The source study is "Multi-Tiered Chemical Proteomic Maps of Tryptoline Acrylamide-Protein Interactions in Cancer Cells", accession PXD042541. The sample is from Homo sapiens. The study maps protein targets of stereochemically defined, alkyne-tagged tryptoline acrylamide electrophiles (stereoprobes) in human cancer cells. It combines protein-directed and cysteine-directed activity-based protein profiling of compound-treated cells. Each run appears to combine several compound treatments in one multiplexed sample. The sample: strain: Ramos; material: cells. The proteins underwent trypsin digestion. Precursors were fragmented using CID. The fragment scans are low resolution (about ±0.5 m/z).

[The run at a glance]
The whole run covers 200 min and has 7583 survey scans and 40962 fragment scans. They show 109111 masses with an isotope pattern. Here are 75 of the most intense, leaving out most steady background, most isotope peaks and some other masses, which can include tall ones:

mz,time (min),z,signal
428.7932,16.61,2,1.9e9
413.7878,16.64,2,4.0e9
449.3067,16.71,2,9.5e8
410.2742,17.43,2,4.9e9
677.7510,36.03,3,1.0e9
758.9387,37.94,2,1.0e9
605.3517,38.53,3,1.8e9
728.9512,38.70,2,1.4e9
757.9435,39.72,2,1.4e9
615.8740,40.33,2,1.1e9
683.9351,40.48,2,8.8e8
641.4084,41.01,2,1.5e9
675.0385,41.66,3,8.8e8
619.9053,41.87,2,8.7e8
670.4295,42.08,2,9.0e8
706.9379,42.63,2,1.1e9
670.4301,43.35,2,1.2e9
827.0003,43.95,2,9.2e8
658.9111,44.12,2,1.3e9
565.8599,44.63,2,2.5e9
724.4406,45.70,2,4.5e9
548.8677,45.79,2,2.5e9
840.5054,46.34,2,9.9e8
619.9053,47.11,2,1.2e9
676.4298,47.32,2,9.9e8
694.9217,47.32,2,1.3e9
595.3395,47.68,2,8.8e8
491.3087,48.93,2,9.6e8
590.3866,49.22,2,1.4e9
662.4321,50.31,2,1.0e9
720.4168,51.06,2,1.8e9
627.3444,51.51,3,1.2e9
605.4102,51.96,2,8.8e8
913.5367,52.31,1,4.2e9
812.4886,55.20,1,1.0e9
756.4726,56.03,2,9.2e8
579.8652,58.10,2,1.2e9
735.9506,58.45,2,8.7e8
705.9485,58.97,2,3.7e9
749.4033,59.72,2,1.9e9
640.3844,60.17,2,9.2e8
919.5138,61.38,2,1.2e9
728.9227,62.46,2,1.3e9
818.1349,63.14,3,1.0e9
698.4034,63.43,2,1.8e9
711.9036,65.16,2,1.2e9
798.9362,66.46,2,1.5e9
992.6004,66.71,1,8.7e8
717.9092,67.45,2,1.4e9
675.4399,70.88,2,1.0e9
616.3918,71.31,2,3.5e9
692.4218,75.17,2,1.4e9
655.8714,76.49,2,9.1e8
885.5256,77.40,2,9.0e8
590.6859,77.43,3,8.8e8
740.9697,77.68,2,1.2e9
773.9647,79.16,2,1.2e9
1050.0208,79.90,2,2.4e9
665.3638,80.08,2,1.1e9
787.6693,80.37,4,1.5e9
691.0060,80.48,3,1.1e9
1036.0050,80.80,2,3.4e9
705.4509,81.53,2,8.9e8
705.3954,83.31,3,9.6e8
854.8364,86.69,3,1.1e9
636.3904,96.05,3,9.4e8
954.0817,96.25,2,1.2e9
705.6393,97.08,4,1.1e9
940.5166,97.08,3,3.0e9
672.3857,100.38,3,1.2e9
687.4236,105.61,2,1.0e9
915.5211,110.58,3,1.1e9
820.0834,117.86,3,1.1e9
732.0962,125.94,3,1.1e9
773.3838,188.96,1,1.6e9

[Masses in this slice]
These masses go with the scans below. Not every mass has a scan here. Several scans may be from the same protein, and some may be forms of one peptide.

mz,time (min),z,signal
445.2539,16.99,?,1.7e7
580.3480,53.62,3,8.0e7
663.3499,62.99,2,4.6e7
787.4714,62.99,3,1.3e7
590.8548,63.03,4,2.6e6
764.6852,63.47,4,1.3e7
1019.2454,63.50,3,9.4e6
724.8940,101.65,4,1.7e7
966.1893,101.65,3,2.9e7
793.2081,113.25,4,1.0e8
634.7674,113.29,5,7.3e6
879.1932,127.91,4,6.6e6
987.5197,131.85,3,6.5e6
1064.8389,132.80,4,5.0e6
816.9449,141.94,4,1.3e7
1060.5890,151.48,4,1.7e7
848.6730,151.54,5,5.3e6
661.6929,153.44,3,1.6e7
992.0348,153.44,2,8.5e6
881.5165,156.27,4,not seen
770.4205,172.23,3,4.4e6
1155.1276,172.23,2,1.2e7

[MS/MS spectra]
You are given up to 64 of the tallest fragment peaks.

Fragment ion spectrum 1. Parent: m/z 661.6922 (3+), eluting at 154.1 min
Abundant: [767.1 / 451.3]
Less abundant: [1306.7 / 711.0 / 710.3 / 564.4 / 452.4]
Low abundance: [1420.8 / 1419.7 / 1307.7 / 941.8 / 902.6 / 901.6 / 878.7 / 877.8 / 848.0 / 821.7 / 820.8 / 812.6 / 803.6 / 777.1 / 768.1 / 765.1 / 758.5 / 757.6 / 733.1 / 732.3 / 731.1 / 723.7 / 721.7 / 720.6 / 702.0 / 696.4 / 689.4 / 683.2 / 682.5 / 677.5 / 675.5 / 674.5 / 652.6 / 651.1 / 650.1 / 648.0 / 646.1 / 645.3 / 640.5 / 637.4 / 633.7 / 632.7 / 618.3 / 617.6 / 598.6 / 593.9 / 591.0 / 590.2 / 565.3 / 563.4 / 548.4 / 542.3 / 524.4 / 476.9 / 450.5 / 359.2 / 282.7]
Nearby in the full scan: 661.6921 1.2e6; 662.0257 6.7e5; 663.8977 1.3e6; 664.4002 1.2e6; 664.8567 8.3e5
Putative peptide: NLNSLFNNMEELIK(tmtpro)
Assignment confidence: confident
From: Kinesin-like protein KIF11 (KIF11, P52732)
Peak annotations: [(451.3, "y1"), (767.1, "b13^2+"), (710.3, "b12^2+"), (564.4, "y2"), (1306.7, "b11"), (452.4, "y1 isotope"), (721.7, "y9^2+"), (648.0, "y8^2+"), (1419.7, "b12"), (591.0, "y7^2+"), (689.4, "b6"), (1307.7, "b11 isotope"), (565.3, "y2 isotope"), (542.3, "b5"), (1420.8, "b12 isotope"), (677.5, "y3"), (821.7, "y11^2+"), (282.7, "y2^2+")]

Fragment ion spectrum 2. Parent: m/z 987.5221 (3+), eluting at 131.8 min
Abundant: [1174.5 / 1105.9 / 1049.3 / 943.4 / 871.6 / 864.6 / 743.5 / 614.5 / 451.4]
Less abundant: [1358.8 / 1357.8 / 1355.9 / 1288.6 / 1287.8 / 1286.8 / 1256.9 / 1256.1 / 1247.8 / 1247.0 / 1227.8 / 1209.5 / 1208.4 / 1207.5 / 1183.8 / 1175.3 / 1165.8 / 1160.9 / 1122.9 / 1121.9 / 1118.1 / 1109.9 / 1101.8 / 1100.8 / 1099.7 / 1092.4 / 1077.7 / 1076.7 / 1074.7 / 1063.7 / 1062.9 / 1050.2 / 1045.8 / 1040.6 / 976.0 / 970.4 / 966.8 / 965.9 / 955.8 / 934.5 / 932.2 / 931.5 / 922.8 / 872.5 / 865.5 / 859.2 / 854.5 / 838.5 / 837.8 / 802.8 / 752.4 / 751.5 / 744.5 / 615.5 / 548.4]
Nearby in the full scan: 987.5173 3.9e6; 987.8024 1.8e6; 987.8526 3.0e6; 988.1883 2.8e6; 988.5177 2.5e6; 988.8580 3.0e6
Putative peptide: IHVQGTDLPDPIATFQQLDQEYK(tmtpro)
Assignment confidence: confident
From: Probable ATP-dependent RNA helicase DDX52 (DDX52, Q9Y2R4)
Peak annotations: [(614.5, "y2"), (1049.3, "y15^2+"), (943.4, "y13^2+"), (1174.5, "b21^2+"), (451.4, "y1"), (743.5, "y3"), (1105.9, "y16^2+"), (871.6, "y4"), (864.6, "b8"), (1076.7, "b10"), (1045.8, "b19^2+"), (1256.1, "b22^2+"), (1100.8, "b20-H2O^2+"), (1099.7, "y6"), (1077.7, "b10 isotope"), (1286.8, "b12"), (1109.9, "b20^2+"), (1357.8, "b13"), (751.5, "b7"), (865.5, "b8 isotope"), (1227.8, "y7"), (931.5, "b17^2+"), (1358.8, "b13 isotope"), (615.5, "y2 isotope"), (872.5, "y4 isotope"), (854.5, "y4-NH3"), (1355.9, "y8 or y21^2+"), (744.5, "y3 isotope")]

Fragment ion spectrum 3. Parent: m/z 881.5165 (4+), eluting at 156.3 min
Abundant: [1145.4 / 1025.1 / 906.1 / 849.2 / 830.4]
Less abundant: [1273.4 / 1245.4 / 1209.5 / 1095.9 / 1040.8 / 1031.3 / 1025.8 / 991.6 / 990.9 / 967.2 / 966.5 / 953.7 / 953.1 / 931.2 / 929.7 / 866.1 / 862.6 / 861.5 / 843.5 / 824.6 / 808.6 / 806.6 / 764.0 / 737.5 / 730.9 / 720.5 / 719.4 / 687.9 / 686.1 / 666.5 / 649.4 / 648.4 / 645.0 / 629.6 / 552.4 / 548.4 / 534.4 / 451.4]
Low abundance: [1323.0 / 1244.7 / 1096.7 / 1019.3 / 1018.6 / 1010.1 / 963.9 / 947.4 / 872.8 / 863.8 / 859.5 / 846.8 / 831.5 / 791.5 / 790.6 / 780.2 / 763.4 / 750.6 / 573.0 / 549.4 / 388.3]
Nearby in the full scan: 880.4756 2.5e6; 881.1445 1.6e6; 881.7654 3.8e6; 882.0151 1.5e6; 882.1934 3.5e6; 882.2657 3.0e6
Putative peptide: (tmtpro)-AQELGLVELLEK(tmtpro)EEVQAGVAAANTK(tmtpro)
Assignment confidence: confident
From: Ras GTPase-activating-like protein IQGAP3 (IQGAP3, Q86VI3)
Peak annotations: [(1145.4, "b15^2+"), (451.4, "y1"), (666.5, "y3"), (648.4, "y3-H2O"), (1031.3, "b13^2+"), (1095.9, "b14^2+"), (737.5, "y4"), (966.5, "b12^2+"), (1209.5, "b16^2+"), (720.5, "y4-NH3"), (719.4, "y4-H2O"), (552.4, "y2"), (862.6, "y6-NH3"), (808.6, "y5"), (861.5, "y6-H2O"), (1273.4, "b18^2+"), (534.4, "y2-H2O"), (1244.7, "b17^2+"), (790.6, "y5-H2O"), (1323.0, "b19^2+"), (1018.6, "y8-NH3"), (573.0, "b8^2+"), (863.8, "y6-NH3 isotope")]

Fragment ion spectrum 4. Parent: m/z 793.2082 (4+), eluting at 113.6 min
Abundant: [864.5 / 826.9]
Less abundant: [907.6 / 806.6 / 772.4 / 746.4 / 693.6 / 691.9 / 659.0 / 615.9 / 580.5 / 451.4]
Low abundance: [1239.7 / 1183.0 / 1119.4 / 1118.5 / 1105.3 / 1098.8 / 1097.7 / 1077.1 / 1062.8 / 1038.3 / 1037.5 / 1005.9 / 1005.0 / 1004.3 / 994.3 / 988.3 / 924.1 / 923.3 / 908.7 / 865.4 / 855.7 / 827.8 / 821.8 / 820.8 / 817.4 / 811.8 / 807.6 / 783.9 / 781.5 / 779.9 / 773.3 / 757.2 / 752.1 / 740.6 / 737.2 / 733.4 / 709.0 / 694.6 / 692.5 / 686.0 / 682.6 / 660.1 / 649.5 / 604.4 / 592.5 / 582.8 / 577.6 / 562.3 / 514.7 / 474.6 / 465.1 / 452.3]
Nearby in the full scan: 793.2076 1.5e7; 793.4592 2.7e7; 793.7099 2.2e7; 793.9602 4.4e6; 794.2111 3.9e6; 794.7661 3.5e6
Putative peptide: (tmtpro)-GLEEITVHNK(tmtpro)DEVYQILEK(tmtpro)
Assignment confidence: confident
From: Kinesin-like protein KIF11 (KIF11, P52732)
Peak annotations: [(826.9, "b16^3+"), (864.5, "b17^3+"), (691.9, "b13^3+"), (907.6, "b18^3+"), (746.4, "b14^3+"), (580.5, "y2"), (693.6, "y3"), (659.0, "b12^3+"), (451.4, "y1"), (806.6, "y4"), (615.9, "b11^3+"), (694.6, "y3 isotope"), (1037.5, "b13^2+"), (1097.7, "y6"), (649.5, "b9^2+"), (1062.8, "y12^2+"), (807.6, "y4 isotope"), (733.4, "b4"), (994.3, "y11^2+"), (452.3, "y1 isotope"), (1098.8, "y6 isotope"), (604.4, "b3")]

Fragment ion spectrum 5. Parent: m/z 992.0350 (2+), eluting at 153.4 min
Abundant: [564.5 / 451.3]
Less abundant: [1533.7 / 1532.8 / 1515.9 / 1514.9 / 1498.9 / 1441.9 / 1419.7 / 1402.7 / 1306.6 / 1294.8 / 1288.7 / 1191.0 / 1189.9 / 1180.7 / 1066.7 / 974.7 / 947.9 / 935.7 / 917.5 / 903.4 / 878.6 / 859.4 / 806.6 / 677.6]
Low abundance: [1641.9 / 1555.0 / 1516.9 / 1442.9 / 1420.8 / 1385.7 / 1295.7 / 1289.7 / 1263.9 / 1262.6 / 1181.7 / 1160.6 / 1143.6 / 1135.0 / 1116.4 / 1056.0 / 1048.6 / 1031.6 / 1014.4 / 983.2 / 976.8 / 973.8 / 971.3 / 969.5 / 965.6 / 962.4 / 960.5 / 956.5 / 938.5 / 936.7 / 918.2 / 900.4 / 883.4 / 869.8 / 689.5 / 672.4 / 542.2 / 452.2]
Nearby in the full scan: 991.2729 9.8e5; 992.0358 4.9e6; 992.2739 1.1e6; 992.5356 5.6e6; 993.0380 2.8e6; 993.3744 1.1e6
Same neutral mass as scan 1, at another charge. Shared peaks include scan 1's b5, b6, b11, b12, y1, y2 and y3.
Putative peptide: NLNSLFNNMEELIK(tmtpro)
Assignment confidence: confident
From: Kinesin-like protein KIF11 (KIF11, P52732)
Peak annotations: [(451.3, "y1"), (564.5, "y2"), (1294.8, "y8"), (1441.9, "y9"), (1532.8, "b13"), (935.7, "y5"), (677.6, "y3"), (1515.9, "b13-NH3"), (806.6, "y4"), (1180.7, "y7"), (1288.7, "b11-H2O"), (878.6, "y12^2+"), (1066.7, "y6"), (1419.7, "b12"), (1402.7, "b12-NH3"), (1306.6, "b11"), (1533.7, "b13 isotope"), (917.5, "b8"), (689.5, "b6"), (900.4, "b8-NH3"), (1031.6, "b9-NH3"), (672.4, "b6-NH3"), (1295.7, "y8 isotope"), (1641.9, "y11"), (542.2, "b5"), (936.7, "y5 isotope"), (1555.0, "y10"), (1442.9, "y9 isotope"), (1048.6, "b9"), (1181.7, "y7 isotope"), (452.2, "y1 isotope"), (1160.6, "b10-NH3"), (1420.8, "b12 isotope"), (983.2, "prec-H2O^2+"), (1516.9, "b13-NH3 isotope")]

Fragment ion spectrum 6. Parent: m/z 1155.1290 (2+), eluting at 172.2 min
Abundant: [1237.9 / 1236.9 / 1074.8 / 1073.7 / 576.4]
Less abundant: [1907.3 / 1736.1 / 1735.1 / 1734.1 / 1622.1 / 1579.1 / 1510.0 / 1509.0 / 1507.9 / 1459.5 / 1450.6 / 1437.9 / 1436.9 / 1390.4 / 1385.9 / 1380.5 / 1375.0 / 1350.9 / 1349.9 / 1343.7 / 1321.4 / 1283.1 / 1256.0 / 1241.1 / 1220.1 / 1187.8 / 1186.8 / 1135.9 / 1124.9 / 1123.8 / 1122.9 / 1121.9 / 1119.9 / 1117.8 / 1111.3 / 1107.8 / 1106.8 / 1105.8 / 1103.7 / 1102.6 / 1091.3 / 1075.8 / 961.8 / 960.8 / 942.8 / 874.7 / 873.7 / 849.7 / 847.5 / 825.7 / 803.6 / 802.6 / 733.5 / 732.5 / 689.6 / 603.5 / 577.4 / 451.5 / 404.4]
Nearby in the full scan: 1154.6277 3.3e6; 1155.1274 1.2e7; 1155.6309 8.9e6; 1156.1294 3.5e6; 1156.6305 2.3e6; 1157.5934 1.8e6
Putative peptide: (tmtpro)-VGDLLASYIPEDEALMLR
Assignment confidence: confident
From: Sodium channel modifier 1 (SCNM1, Q9BWG6)
Peak annotations: [(1073.7, "y9"), (1236.9, "b9"), (1237.9, "b9 isotope"), (576.4, "b3"), (873.7, "b6"), (802.6, "b5"), (732.5, "y6"), (689.6, "b4"), (1105.8, "b8-H2O"), (1507.9, "y13"), (1436.9, "y12"), (1186.8, "y10"), (874.7, "b6 isotope"), (803.6, "b5 isotope"), (1123.8, "b8"), (960.8, "b7"), (1349.9, "y11"), (404.4, "b1"), (1124.9, "b8 isotope"), (942.8, "b7-H2O"), (577.4, "b3 isotope"), (1734.1, "y15"), (603.5, "y5"), (961.8, "b7 isotope"), (847.5, "y7")]

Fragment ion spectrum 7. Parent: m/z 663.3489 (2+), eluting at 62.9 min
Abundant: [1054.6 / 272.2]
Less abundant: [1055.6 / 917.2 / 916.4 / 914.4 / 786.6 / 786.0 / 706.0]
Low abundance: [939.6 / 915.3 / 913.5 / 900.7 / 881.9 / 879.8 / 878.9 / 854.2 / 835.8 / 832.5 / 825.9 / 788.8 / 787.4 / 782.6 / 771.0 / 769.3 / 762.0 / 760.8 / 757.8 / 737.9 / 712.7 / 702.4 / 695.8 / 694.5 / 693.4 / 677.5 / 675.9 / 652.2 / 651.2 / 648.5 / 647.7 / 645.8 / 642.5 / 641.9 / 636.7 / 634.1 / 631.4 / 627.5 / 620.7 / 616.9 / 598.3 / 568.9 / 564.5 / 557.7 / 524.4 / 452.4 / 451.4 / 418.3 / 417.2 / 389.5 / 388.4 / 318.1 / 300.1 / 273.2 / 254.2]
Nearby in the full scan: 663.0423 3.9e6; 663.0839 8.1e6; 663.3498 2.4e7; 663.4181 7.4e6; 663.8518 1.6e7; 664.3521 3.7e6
Putative peptide: no confident match

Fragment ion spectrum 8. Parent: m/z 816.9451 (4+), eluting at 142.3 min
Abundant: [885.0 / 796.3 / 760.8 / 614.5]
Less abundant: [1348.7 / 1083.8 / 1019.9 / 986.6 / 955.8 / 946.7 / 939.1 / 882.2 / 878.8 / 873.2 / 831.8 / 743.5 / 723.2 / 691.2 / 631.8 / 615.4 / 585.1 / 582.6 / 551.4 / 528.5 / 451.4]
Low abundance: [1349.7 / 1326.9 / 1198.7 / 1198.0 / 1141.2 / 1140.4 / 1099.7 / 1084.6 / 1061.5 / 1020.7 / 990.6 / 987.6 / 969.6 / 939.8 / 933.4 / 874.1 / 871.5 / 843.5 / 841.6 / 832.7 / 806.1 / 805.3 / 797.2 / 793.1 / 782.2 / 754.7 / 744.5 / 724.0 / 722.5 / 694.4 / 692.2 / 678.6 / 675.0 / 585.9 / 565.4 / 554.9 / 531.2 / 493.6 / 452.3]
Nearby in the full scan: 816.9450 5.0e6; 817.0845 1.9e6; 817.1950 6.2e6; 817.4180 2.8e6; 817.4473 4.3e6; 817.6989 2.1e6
Relative to scan 2, this peptide measures about 304.21 Da heavier. Shared peaks include scan 2's y1, y2, y3, y4 and y6. Moved by the same mass, divided by the ion's charge: scan 2's b17^2+ to 1083.8, b19^2+ to 1198.0.
Putative peptide: (tmtpro)-IHVQGTDLPDPIATFQQLDQEYK(tmtpro)
Assignment confidence: confident
From: Probable ATP-dependent RNA helicase DDX52 (DDX52, Q9Y2R4)
Peak annotations: [(614.5, "y2"), (796.3, "b12^2+"), (691.2, "b10^2+"), (451.4, "y1"), (585.1, "b8^2+"), (831.8, "b13^2+"), (1019.9, "b16^2+"), (528.5, "b7^2+"), (873.2, "b14-H2O^2+"), (882.2, "b14^2+"), (615.4, "y2 isotope"), (743.5, "y3"), (955.8, "b15^2+"), (1083.8, "b17^2+"), (986.6, "y5"), (946.7, "b15-H2O^2+"), (1198.0, "b19^2+"), (1140.4, "b18^2+"), (871.5, "y4"), (987.6, "y5 isotope"), (452.3, "y1 isotope"), (1099.7, "y6"), (969.6, "y5-NH3"), (744.5, "y3 isotope"), (678.6, "y8^2+")]

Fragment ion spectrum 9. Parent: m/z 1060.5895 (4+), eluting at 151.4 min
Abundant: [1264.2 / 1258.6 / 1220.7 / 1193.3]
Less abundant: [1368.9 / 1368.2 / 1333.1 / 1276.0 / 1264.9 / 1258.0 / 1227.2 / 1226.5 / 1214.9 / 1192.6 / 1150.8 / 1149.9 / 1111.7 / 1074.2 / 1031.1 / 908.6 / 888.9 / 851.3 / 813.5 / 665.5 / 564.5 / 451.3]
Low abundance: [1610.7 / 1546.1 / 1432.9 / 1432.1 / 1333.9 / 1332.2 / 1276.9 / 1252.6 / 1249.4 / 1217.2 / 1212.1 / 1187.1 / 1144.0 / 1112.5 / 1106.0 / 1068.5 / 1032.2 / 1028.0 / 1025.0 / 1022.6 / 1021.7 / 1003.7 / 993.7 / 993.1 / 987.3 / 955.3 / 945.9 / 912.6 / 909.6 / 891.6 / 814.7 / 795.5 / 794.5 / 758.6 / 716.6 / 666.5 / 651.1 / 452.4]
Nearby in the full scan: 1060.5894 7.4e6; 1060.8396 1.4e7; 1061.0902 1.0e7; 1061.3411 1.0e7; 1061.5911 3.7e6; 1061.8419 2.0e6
Putative peptide: (tmtpro)-QHNIFLDQMTIDEDK(tmtpro)LIAQNLELNETIK(tmtpro)
Assignment confidence: confident
From: Kinesin-like protein KIF11 (KIF11, P52732)
Peak annotations: [(1192.6, "b25^3+"), (451.3, "y1"), (813.5, "b15^3+"), (888.9, "b17^3+"), (908.6, "y5"), (564.5, "y2"), (665.5, "y3"), (1368.2, "b18^2+"), (1276.0, "b16^2+"), (1021.7, "y6"), (1003.7, "y6-H2O"), (993.1, "b20^3+"), (1432.1, "b19^2+"), (909.6, "y5 isotope"), (794.5, "y4"), (1332.2, "b17^2+"), (1022.6, "y6 isotope"), (716.6, "b9^2+"), (891.6, "y5-NH3"), (452.4, "y1 isotope"), (651.1, "b8^2+"), (795.5, "y4 isotope")]

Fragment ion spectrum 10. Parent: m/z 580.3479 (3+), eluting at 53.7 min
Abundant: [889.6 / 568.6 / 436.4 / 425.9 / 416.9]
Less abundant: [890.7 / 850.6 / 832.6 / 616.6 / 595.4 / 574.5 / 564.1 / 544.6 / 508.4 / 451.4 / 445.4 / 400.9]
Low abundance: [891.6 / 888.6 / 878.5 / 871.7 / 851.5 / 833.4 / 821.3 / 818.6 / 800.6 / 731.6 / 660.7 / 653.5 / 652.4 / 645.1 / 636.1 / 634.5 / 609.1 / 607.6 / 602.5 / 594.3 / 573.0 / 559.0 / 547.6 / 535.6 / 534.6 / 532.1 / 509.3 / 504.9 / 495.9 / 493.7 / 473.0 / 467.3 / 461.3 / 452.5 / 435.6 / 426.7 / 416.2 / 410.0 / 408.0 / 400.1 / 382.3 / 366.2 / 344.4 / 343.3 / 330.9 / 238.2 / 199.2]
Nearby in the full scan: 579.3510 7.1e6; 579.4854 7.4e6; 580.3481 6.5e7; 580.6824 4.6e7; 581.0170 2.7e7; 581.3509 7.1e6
Putative peptide: (tmtpro)-ELLASAPTGSGK(tmtpro)
Assignment confidence: confident
From: Probable ATP-dependent RNA helicase DDX52 (DDX52, Q9Y2R4)
Peak annotations: [(425.9, "y6^2+"), (889.6, "b6"), (416.9, "y6-H2O^2+"), (436.4, "b6-H2O^2+"), (508.4, "y2"), (564.1, "b9-H2O^2+"), (616.6, "b10^2+"), (890.7, "b6 isotope"), (850.6, "y6"), (451.4, "y1"), (832.6, "y6-H2O"), (574.5, "prec-H2O^3+"), (595.4, "y3"), (445.4, "b6^2+"), (544.6, "b8^2+"), (731.6, "b4"), (652.4, "y4"), (800.6, "b5-H2O"), (851.5, "y6 isotope"), (504.9, "y8^2+"), (818.6, "b5"), (461.3, "y7^2+"), (509.3, "y2 isotope"), (634.5, "y4-H2O"), (573.0, "b9^2+"), (833.4, "y6-H2O isotope")]

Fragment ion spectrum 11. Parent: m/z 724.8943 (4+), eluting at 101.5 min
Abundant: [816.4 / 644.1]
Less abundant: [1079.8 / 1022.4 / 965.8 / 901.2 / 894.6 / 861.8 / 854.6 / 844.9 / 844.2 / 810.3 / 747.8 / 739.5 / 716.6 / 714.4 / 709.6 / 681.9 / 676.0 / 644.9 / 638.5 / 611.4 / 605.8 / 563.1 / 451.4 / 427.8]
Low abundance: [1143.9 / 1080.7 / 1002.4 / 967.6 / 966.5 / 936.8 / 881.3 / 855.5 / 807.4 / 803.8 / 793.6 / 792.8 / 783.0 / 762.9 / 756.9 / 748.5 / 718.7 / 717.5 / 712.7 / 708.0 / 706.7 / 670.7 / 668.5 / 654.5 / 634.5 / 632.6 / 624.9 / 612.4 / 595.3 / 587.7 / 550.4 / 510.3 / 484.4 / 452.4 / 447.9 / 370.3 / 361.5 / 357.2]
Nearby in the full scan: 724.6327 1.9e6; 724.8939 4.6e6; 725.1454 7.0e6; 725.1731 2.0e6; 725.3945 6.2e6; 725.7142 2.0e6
Putative peptide: (tmtpro)-VTELFMDNK(tmtpro)NELDQC(cam)K(tmtpro)
Assignment confidence: confident
From: Kinesin-like protein KIF11 (KIF11, P52732)
Peak annotations: [(844.2, "b9^2+"), (451.4, "y1"), (611.4, "y2"), (965.8, "b11^2+"), (1022.4, "b12^2+"), (1079.8, "b13^2+"), (854.6, "y4"), (739.5, "y3"), (894.6, "b5"), (901.2, "b10^2+"), (427.8, "y4^2+"), (855.5, "y4 isotope"), (1143.9, "b14^2+"), (936.8, "y10^2+"), (447.9, "b5^2+"), (612.4, "y2 isotope"), (370.3, "y3^2+"), (634.5, "b3"), (452.4, "y1 isotope"), (484.4, "y5^2+")]

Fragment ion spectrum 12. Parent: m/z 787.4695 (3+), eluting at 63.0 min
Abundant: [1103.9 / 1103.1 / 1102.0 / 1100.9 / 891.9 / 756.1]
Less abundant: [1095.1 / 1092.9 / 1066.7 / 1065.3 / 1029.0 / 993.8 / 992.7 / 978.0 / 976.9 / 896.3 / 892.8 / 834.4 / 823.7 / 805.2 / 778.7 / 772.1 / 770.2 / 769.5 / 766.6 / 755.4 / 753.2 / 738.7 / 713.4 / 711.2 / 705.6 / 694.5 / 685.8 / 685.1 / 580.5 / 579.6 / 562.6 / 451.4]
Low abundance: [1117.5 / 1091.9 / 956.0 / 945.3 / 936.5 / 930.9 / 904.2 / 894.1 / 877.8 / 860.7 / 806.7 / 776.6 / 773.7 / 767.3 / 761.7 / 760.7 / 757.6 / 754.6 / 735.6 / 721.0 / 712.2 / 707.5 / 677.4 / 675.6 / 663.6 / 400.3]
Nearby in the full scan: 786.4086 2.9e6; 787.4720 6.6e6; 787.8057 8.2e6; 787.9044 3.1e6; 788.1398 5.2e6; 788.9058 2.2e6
Putative peptide: (tmtpro)-TSLTVADK(tmtpro)IEDQK(tmtpro)
Assignment confidence: confident
From: Kinesin-like protein KIF11 (KIF11, P52732)
Peak annotations: [(891.9, "b11^2+"), (685.1, "y6^2+"), (579.6, "y2"), (834.4, "b10^2+"), (992.7, "b7"), (451.4, "y1"), (694.5, "y3"), (993.8, "b7 isotope"), (823.7, "y4"), (580.5, "y2 isotope"), (760.7, "b9-H2O^2+"), (936.5, "y5"), (707.5, "b4"), (877.8, "b6"), (806.7, "b5"), (677.4, "y3-NH3")]

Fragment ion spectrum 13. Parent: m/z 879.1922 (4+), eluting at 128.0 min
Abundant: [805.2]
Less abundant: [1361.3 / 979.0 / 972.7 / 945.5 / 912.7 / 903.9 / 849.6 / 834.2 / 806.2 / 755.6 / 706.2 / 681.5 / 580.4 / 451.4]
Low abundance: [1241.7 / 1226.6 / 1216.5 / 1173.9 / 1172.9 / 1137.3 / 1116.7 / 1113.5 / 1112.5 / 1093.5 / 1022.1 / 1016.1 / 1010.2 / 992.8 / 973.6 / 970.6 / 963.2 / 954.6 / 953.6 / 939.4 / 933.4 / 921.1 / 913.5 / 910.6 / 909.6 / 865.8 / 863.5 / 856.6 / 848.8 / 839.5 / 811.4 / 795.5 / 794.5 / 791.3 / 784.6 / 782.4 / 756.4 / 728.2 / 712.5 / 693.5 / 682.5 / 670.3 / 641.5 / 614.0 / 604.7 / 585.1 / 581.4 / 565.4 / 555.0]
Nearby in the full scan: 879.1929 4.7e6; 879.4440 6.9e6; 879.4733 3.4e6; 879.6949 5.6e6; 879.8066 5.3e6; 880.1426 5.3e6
Putative peptide: (tmtpro)-EQELHNLLEVVSQC(cam)C(cam)EASSSDITEK(tmtpro)
Assignment confidence: confident
From: Kinesin-like protein KIF11 (KIF11, P52732)
Peak annotations: [(805.2, "b11^2+"), (755.6, "b10^2+"), (681.5, "y3"), (451.4, "y1"), (912.7, "b13^2+"), (706.2, "b9^2+"), (580.4, "y2"), (848.8, "b12^2+"), (1172.9, "b17^2+"), (682.5, "y3 isotope"), (641.5, "b8^2+"), (794.5, "y4"), (953.6, "y14^2+"), (1241.7, "y9"), (909.6, "y5"), (581.4, "y2 isotope"), (795.5, "y4 isotope")]

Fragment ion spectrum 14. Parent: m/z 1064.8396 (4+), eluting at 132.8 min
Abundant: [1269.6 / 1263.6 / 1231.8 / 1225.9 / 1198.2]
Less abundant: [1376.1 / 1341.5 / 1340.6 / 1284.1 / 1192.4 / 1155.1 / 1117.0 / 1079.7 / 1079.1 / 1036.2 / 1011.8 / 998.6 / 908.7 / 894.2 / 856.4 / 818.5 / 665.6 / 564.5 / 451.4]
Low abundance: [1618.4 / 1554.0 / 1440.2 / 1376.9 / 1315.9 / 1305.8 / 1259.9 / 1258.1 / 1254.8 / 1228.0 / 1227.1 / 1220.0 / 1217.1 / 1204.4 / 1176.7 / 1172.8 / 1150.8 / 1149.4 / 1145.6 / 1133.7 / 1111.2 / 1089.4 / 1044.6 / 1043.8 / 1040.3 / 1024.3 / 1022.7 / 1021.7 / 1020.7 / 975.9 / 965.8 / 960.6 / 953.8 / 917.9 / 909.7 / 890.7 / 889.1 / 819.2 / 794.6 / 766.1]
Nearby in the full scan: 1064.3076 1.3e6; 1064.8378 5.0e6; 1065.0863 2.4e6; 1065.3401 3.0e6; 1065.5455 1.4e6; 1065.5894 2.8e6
Putative peptide: (tmtpro)-QHNIFLDQM(ox)TIDEDK(tmtpro)LIAQNLELNETIK(tmtpro) picked at isotope +1
Assignment confidence: leaning
Alternatives: (tmtpro)-QHN(deam)IFLDQM(ox)TIDEDK(tmtpro)LIAQNLELNETIK(tmtpro) (doubtful); (tmtpro)-QHNIFLDQ(deam)M(ox)TIDEDK(tmtpro)LIAQNLELNETIK(tmtpro) (doubtful); (tmtpro)-Q(deam)HNIFLDQM(ox)TIDEDK(tmtpro)LIAQNLELNETIK(tmtpro) (doubtful)
From: Kinesin-like protein KIF11 (KIF11, P52732)
Peak annotations for the first candidate: [(1036.2, "b21^3+"), (1155.1, "b24^3+"), (1117.0, "b23^3+"), (451.4, "y1"), (1340.6, "b17^2+"), (998.6, "b20^3+"), (856.4, "b16^3+"), (665.6, "y3"), (908.7, "y5"), (894.2, "b17^3+"), (564.5, "y2"), (1376.1, "b18^2+"), (818.5, "b15^3+"), (1079.1, "b22^3+"), (1284.1, "b16^2+"), (1021.7, "y6"), (917.9, "b18^3+"), (794.6, "y4"), (1150.8, "y7"), (1440.2, "b19^2+"), (1172.8, "b7"), (1133.7, "y7-NH3"), (1022.7, "y6 isotope"), (909.7, "y5 isotope"), (889.1, "b12^2+"), (890.7, "y5-H2O")]

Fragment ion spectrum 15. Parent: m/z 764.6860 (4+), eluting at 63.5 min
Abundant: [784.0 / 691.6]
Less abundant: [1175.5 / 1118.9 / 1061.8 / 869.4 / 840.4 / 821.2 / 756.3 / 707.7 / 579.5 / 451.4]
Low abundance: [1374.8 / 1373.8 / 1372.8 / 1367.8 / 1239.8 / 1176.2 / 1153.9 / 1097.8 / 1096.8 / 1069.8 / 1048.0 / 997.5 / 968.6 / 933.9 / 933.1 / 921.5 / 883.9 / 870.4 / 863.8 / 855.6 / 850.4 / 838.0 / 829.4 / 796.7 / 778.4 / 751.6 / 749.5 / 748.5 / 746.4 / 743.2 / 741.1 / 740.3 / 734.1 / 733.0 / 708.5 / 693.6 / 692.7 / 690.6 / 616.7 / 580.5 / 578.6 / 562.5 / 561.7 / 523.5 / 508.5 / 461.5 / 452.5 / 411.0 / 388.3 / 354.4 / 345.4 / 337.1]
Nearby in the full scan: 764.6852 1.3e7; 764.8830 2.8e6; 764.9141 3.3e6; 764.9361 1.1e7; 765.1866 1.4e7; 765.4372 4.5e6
Putative peptide: (tmtpro)-C(cam)ENIQK(tmtpro)PLSSVQENIQQK(tmtpro)
Assignment confidence: confident
From: Kinesin-like protein KIF11 (KIF11, P52732)
Peak annotations: [(691.6, "b6^2+"), (1175.5, "b15^2+"), (451.4, "y1"), (579.5, "y2"), (707.7, "y3"), (840.4, "b9^2+"), (1118.9, "b14^2+"), (1061.8, "b13^2+"), (933.1, "b11^2+"), (997.5, "b12^2+"), (796.7, "b8^2+"), (733.0, "y10^2+"), (580.5, "y2 isotope"), (452.5, "y1 isotope")]

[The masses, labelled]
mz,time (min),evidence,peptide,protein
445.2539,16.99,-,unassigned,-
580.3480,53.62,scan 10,(tmtpro)-ELLASAPTGSGK(tmtpro),DDX52
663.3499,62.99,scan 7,unassigned,-
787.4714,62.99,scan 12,(tmtpro)-TSLTVADK(tmtpro)IEDQK(tmtpro),KIF11
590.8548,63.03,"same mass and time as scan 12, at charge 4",(tmtpro)-TSLTVADK(tmtpro)IEDQK(tmtpro),KIF11
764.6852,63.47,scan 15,(tmtpro)-C(cam)ENIQK(tmtpro)PLSSVQENIQQK(tmtpro),KIF11
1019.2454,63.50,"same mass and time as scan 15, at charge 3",(tmtpro)-C(cam)ENIQK(tmtpro)PLSSVQENIQQK(tmtpro),KIF11
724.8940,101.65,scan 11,(tmtpro)-VTELFMDNK(tmtpro)NELDQC(cam)K(tmtpro),KIF11
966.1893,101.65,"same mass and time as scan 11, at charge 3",(tmtpro)-VTELFMDNK(tmtpro)NELDQC(cam)K(tmtpro),KIF11
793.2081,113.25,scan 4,(tmtpro)-GLEEITVHNK(tmtpro)DEVYQILEK(tmtpro),KIF11
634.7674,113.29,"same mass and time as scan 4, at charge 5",(tmtpro)-GLEEITVHNK(tmtpro)DEVYQILEK(tmtpro),KIF11
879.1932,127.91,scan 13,(tmtpro)-EQELHNLLEVVSQC(cam)C(cam)EASSSDITEK(tmtpro),KIF11
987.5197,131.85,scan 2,IHVQGTDLPDPIATFQQLDQEYK(tmtpro),DDX52
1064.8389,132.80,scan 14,(tmtpro)-QHNIFLDQM(ox)TIDEDK(tmtpro)LIAQNLELNETIK(tmtpro) picked at isotope +1 (uncertain),KIF11
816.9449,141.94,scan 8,(tmtpro)-IHVQGTDLPDPIATFQQLDQEYK(tmtpro),DDX52
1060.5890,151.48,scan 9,(tmtpro)-QHNIFLDQMTIDEDK(tmtpro)LIAQNLELNETIK(tmtpro),KIF11
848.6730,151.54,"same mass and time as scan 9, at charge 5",(tmtpro)-QHNIFLDQMTIDEDK(tmtpro)LIAQNLELNETIK(tmtpro),KIF11
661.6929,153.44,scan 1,NLNSLFNNMEELIK(tmtpro),KIF11
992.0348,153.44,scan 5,NLNSLFNNMEELIK(tmtpro),KIF11
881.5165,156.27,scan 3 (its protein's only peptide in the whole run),(tmtpro)-AQELGLVELLEK(tmtpro)EEVQAGVAAANTK(tmtpro),IQGAP3 (rests on one peptide)
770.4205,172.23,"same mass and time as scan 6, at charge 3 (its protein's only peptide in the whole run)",(tmtpro)-VGDLLASYIPEDEALMLR,SCNM1 (rests on one peptide)
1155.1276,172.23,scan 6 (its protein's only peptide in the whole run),(tmtpro)-VGDLLASYIPEDEALMLR,SCNM1 (rests on one peptide)

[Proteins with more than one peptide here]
- Scans 1, 4, 5, 9, 11, 12, 13, 14 and 15: 7 peptides of Kinesin-like protein KIF11 (KIF11, P52732). These scans cover residues 198-216, 436-451, 537-550, 660-672, 740-757, 841-865 and 876-903 of its 1056 residues.
- Scans 2, 8 and 10: 2 peptides of Probable ATP-dependent RNA helicase DDX52 (DDX52, Q9Y2R4). These scans cover residues 149-171 and 204-215 of its 599 residues.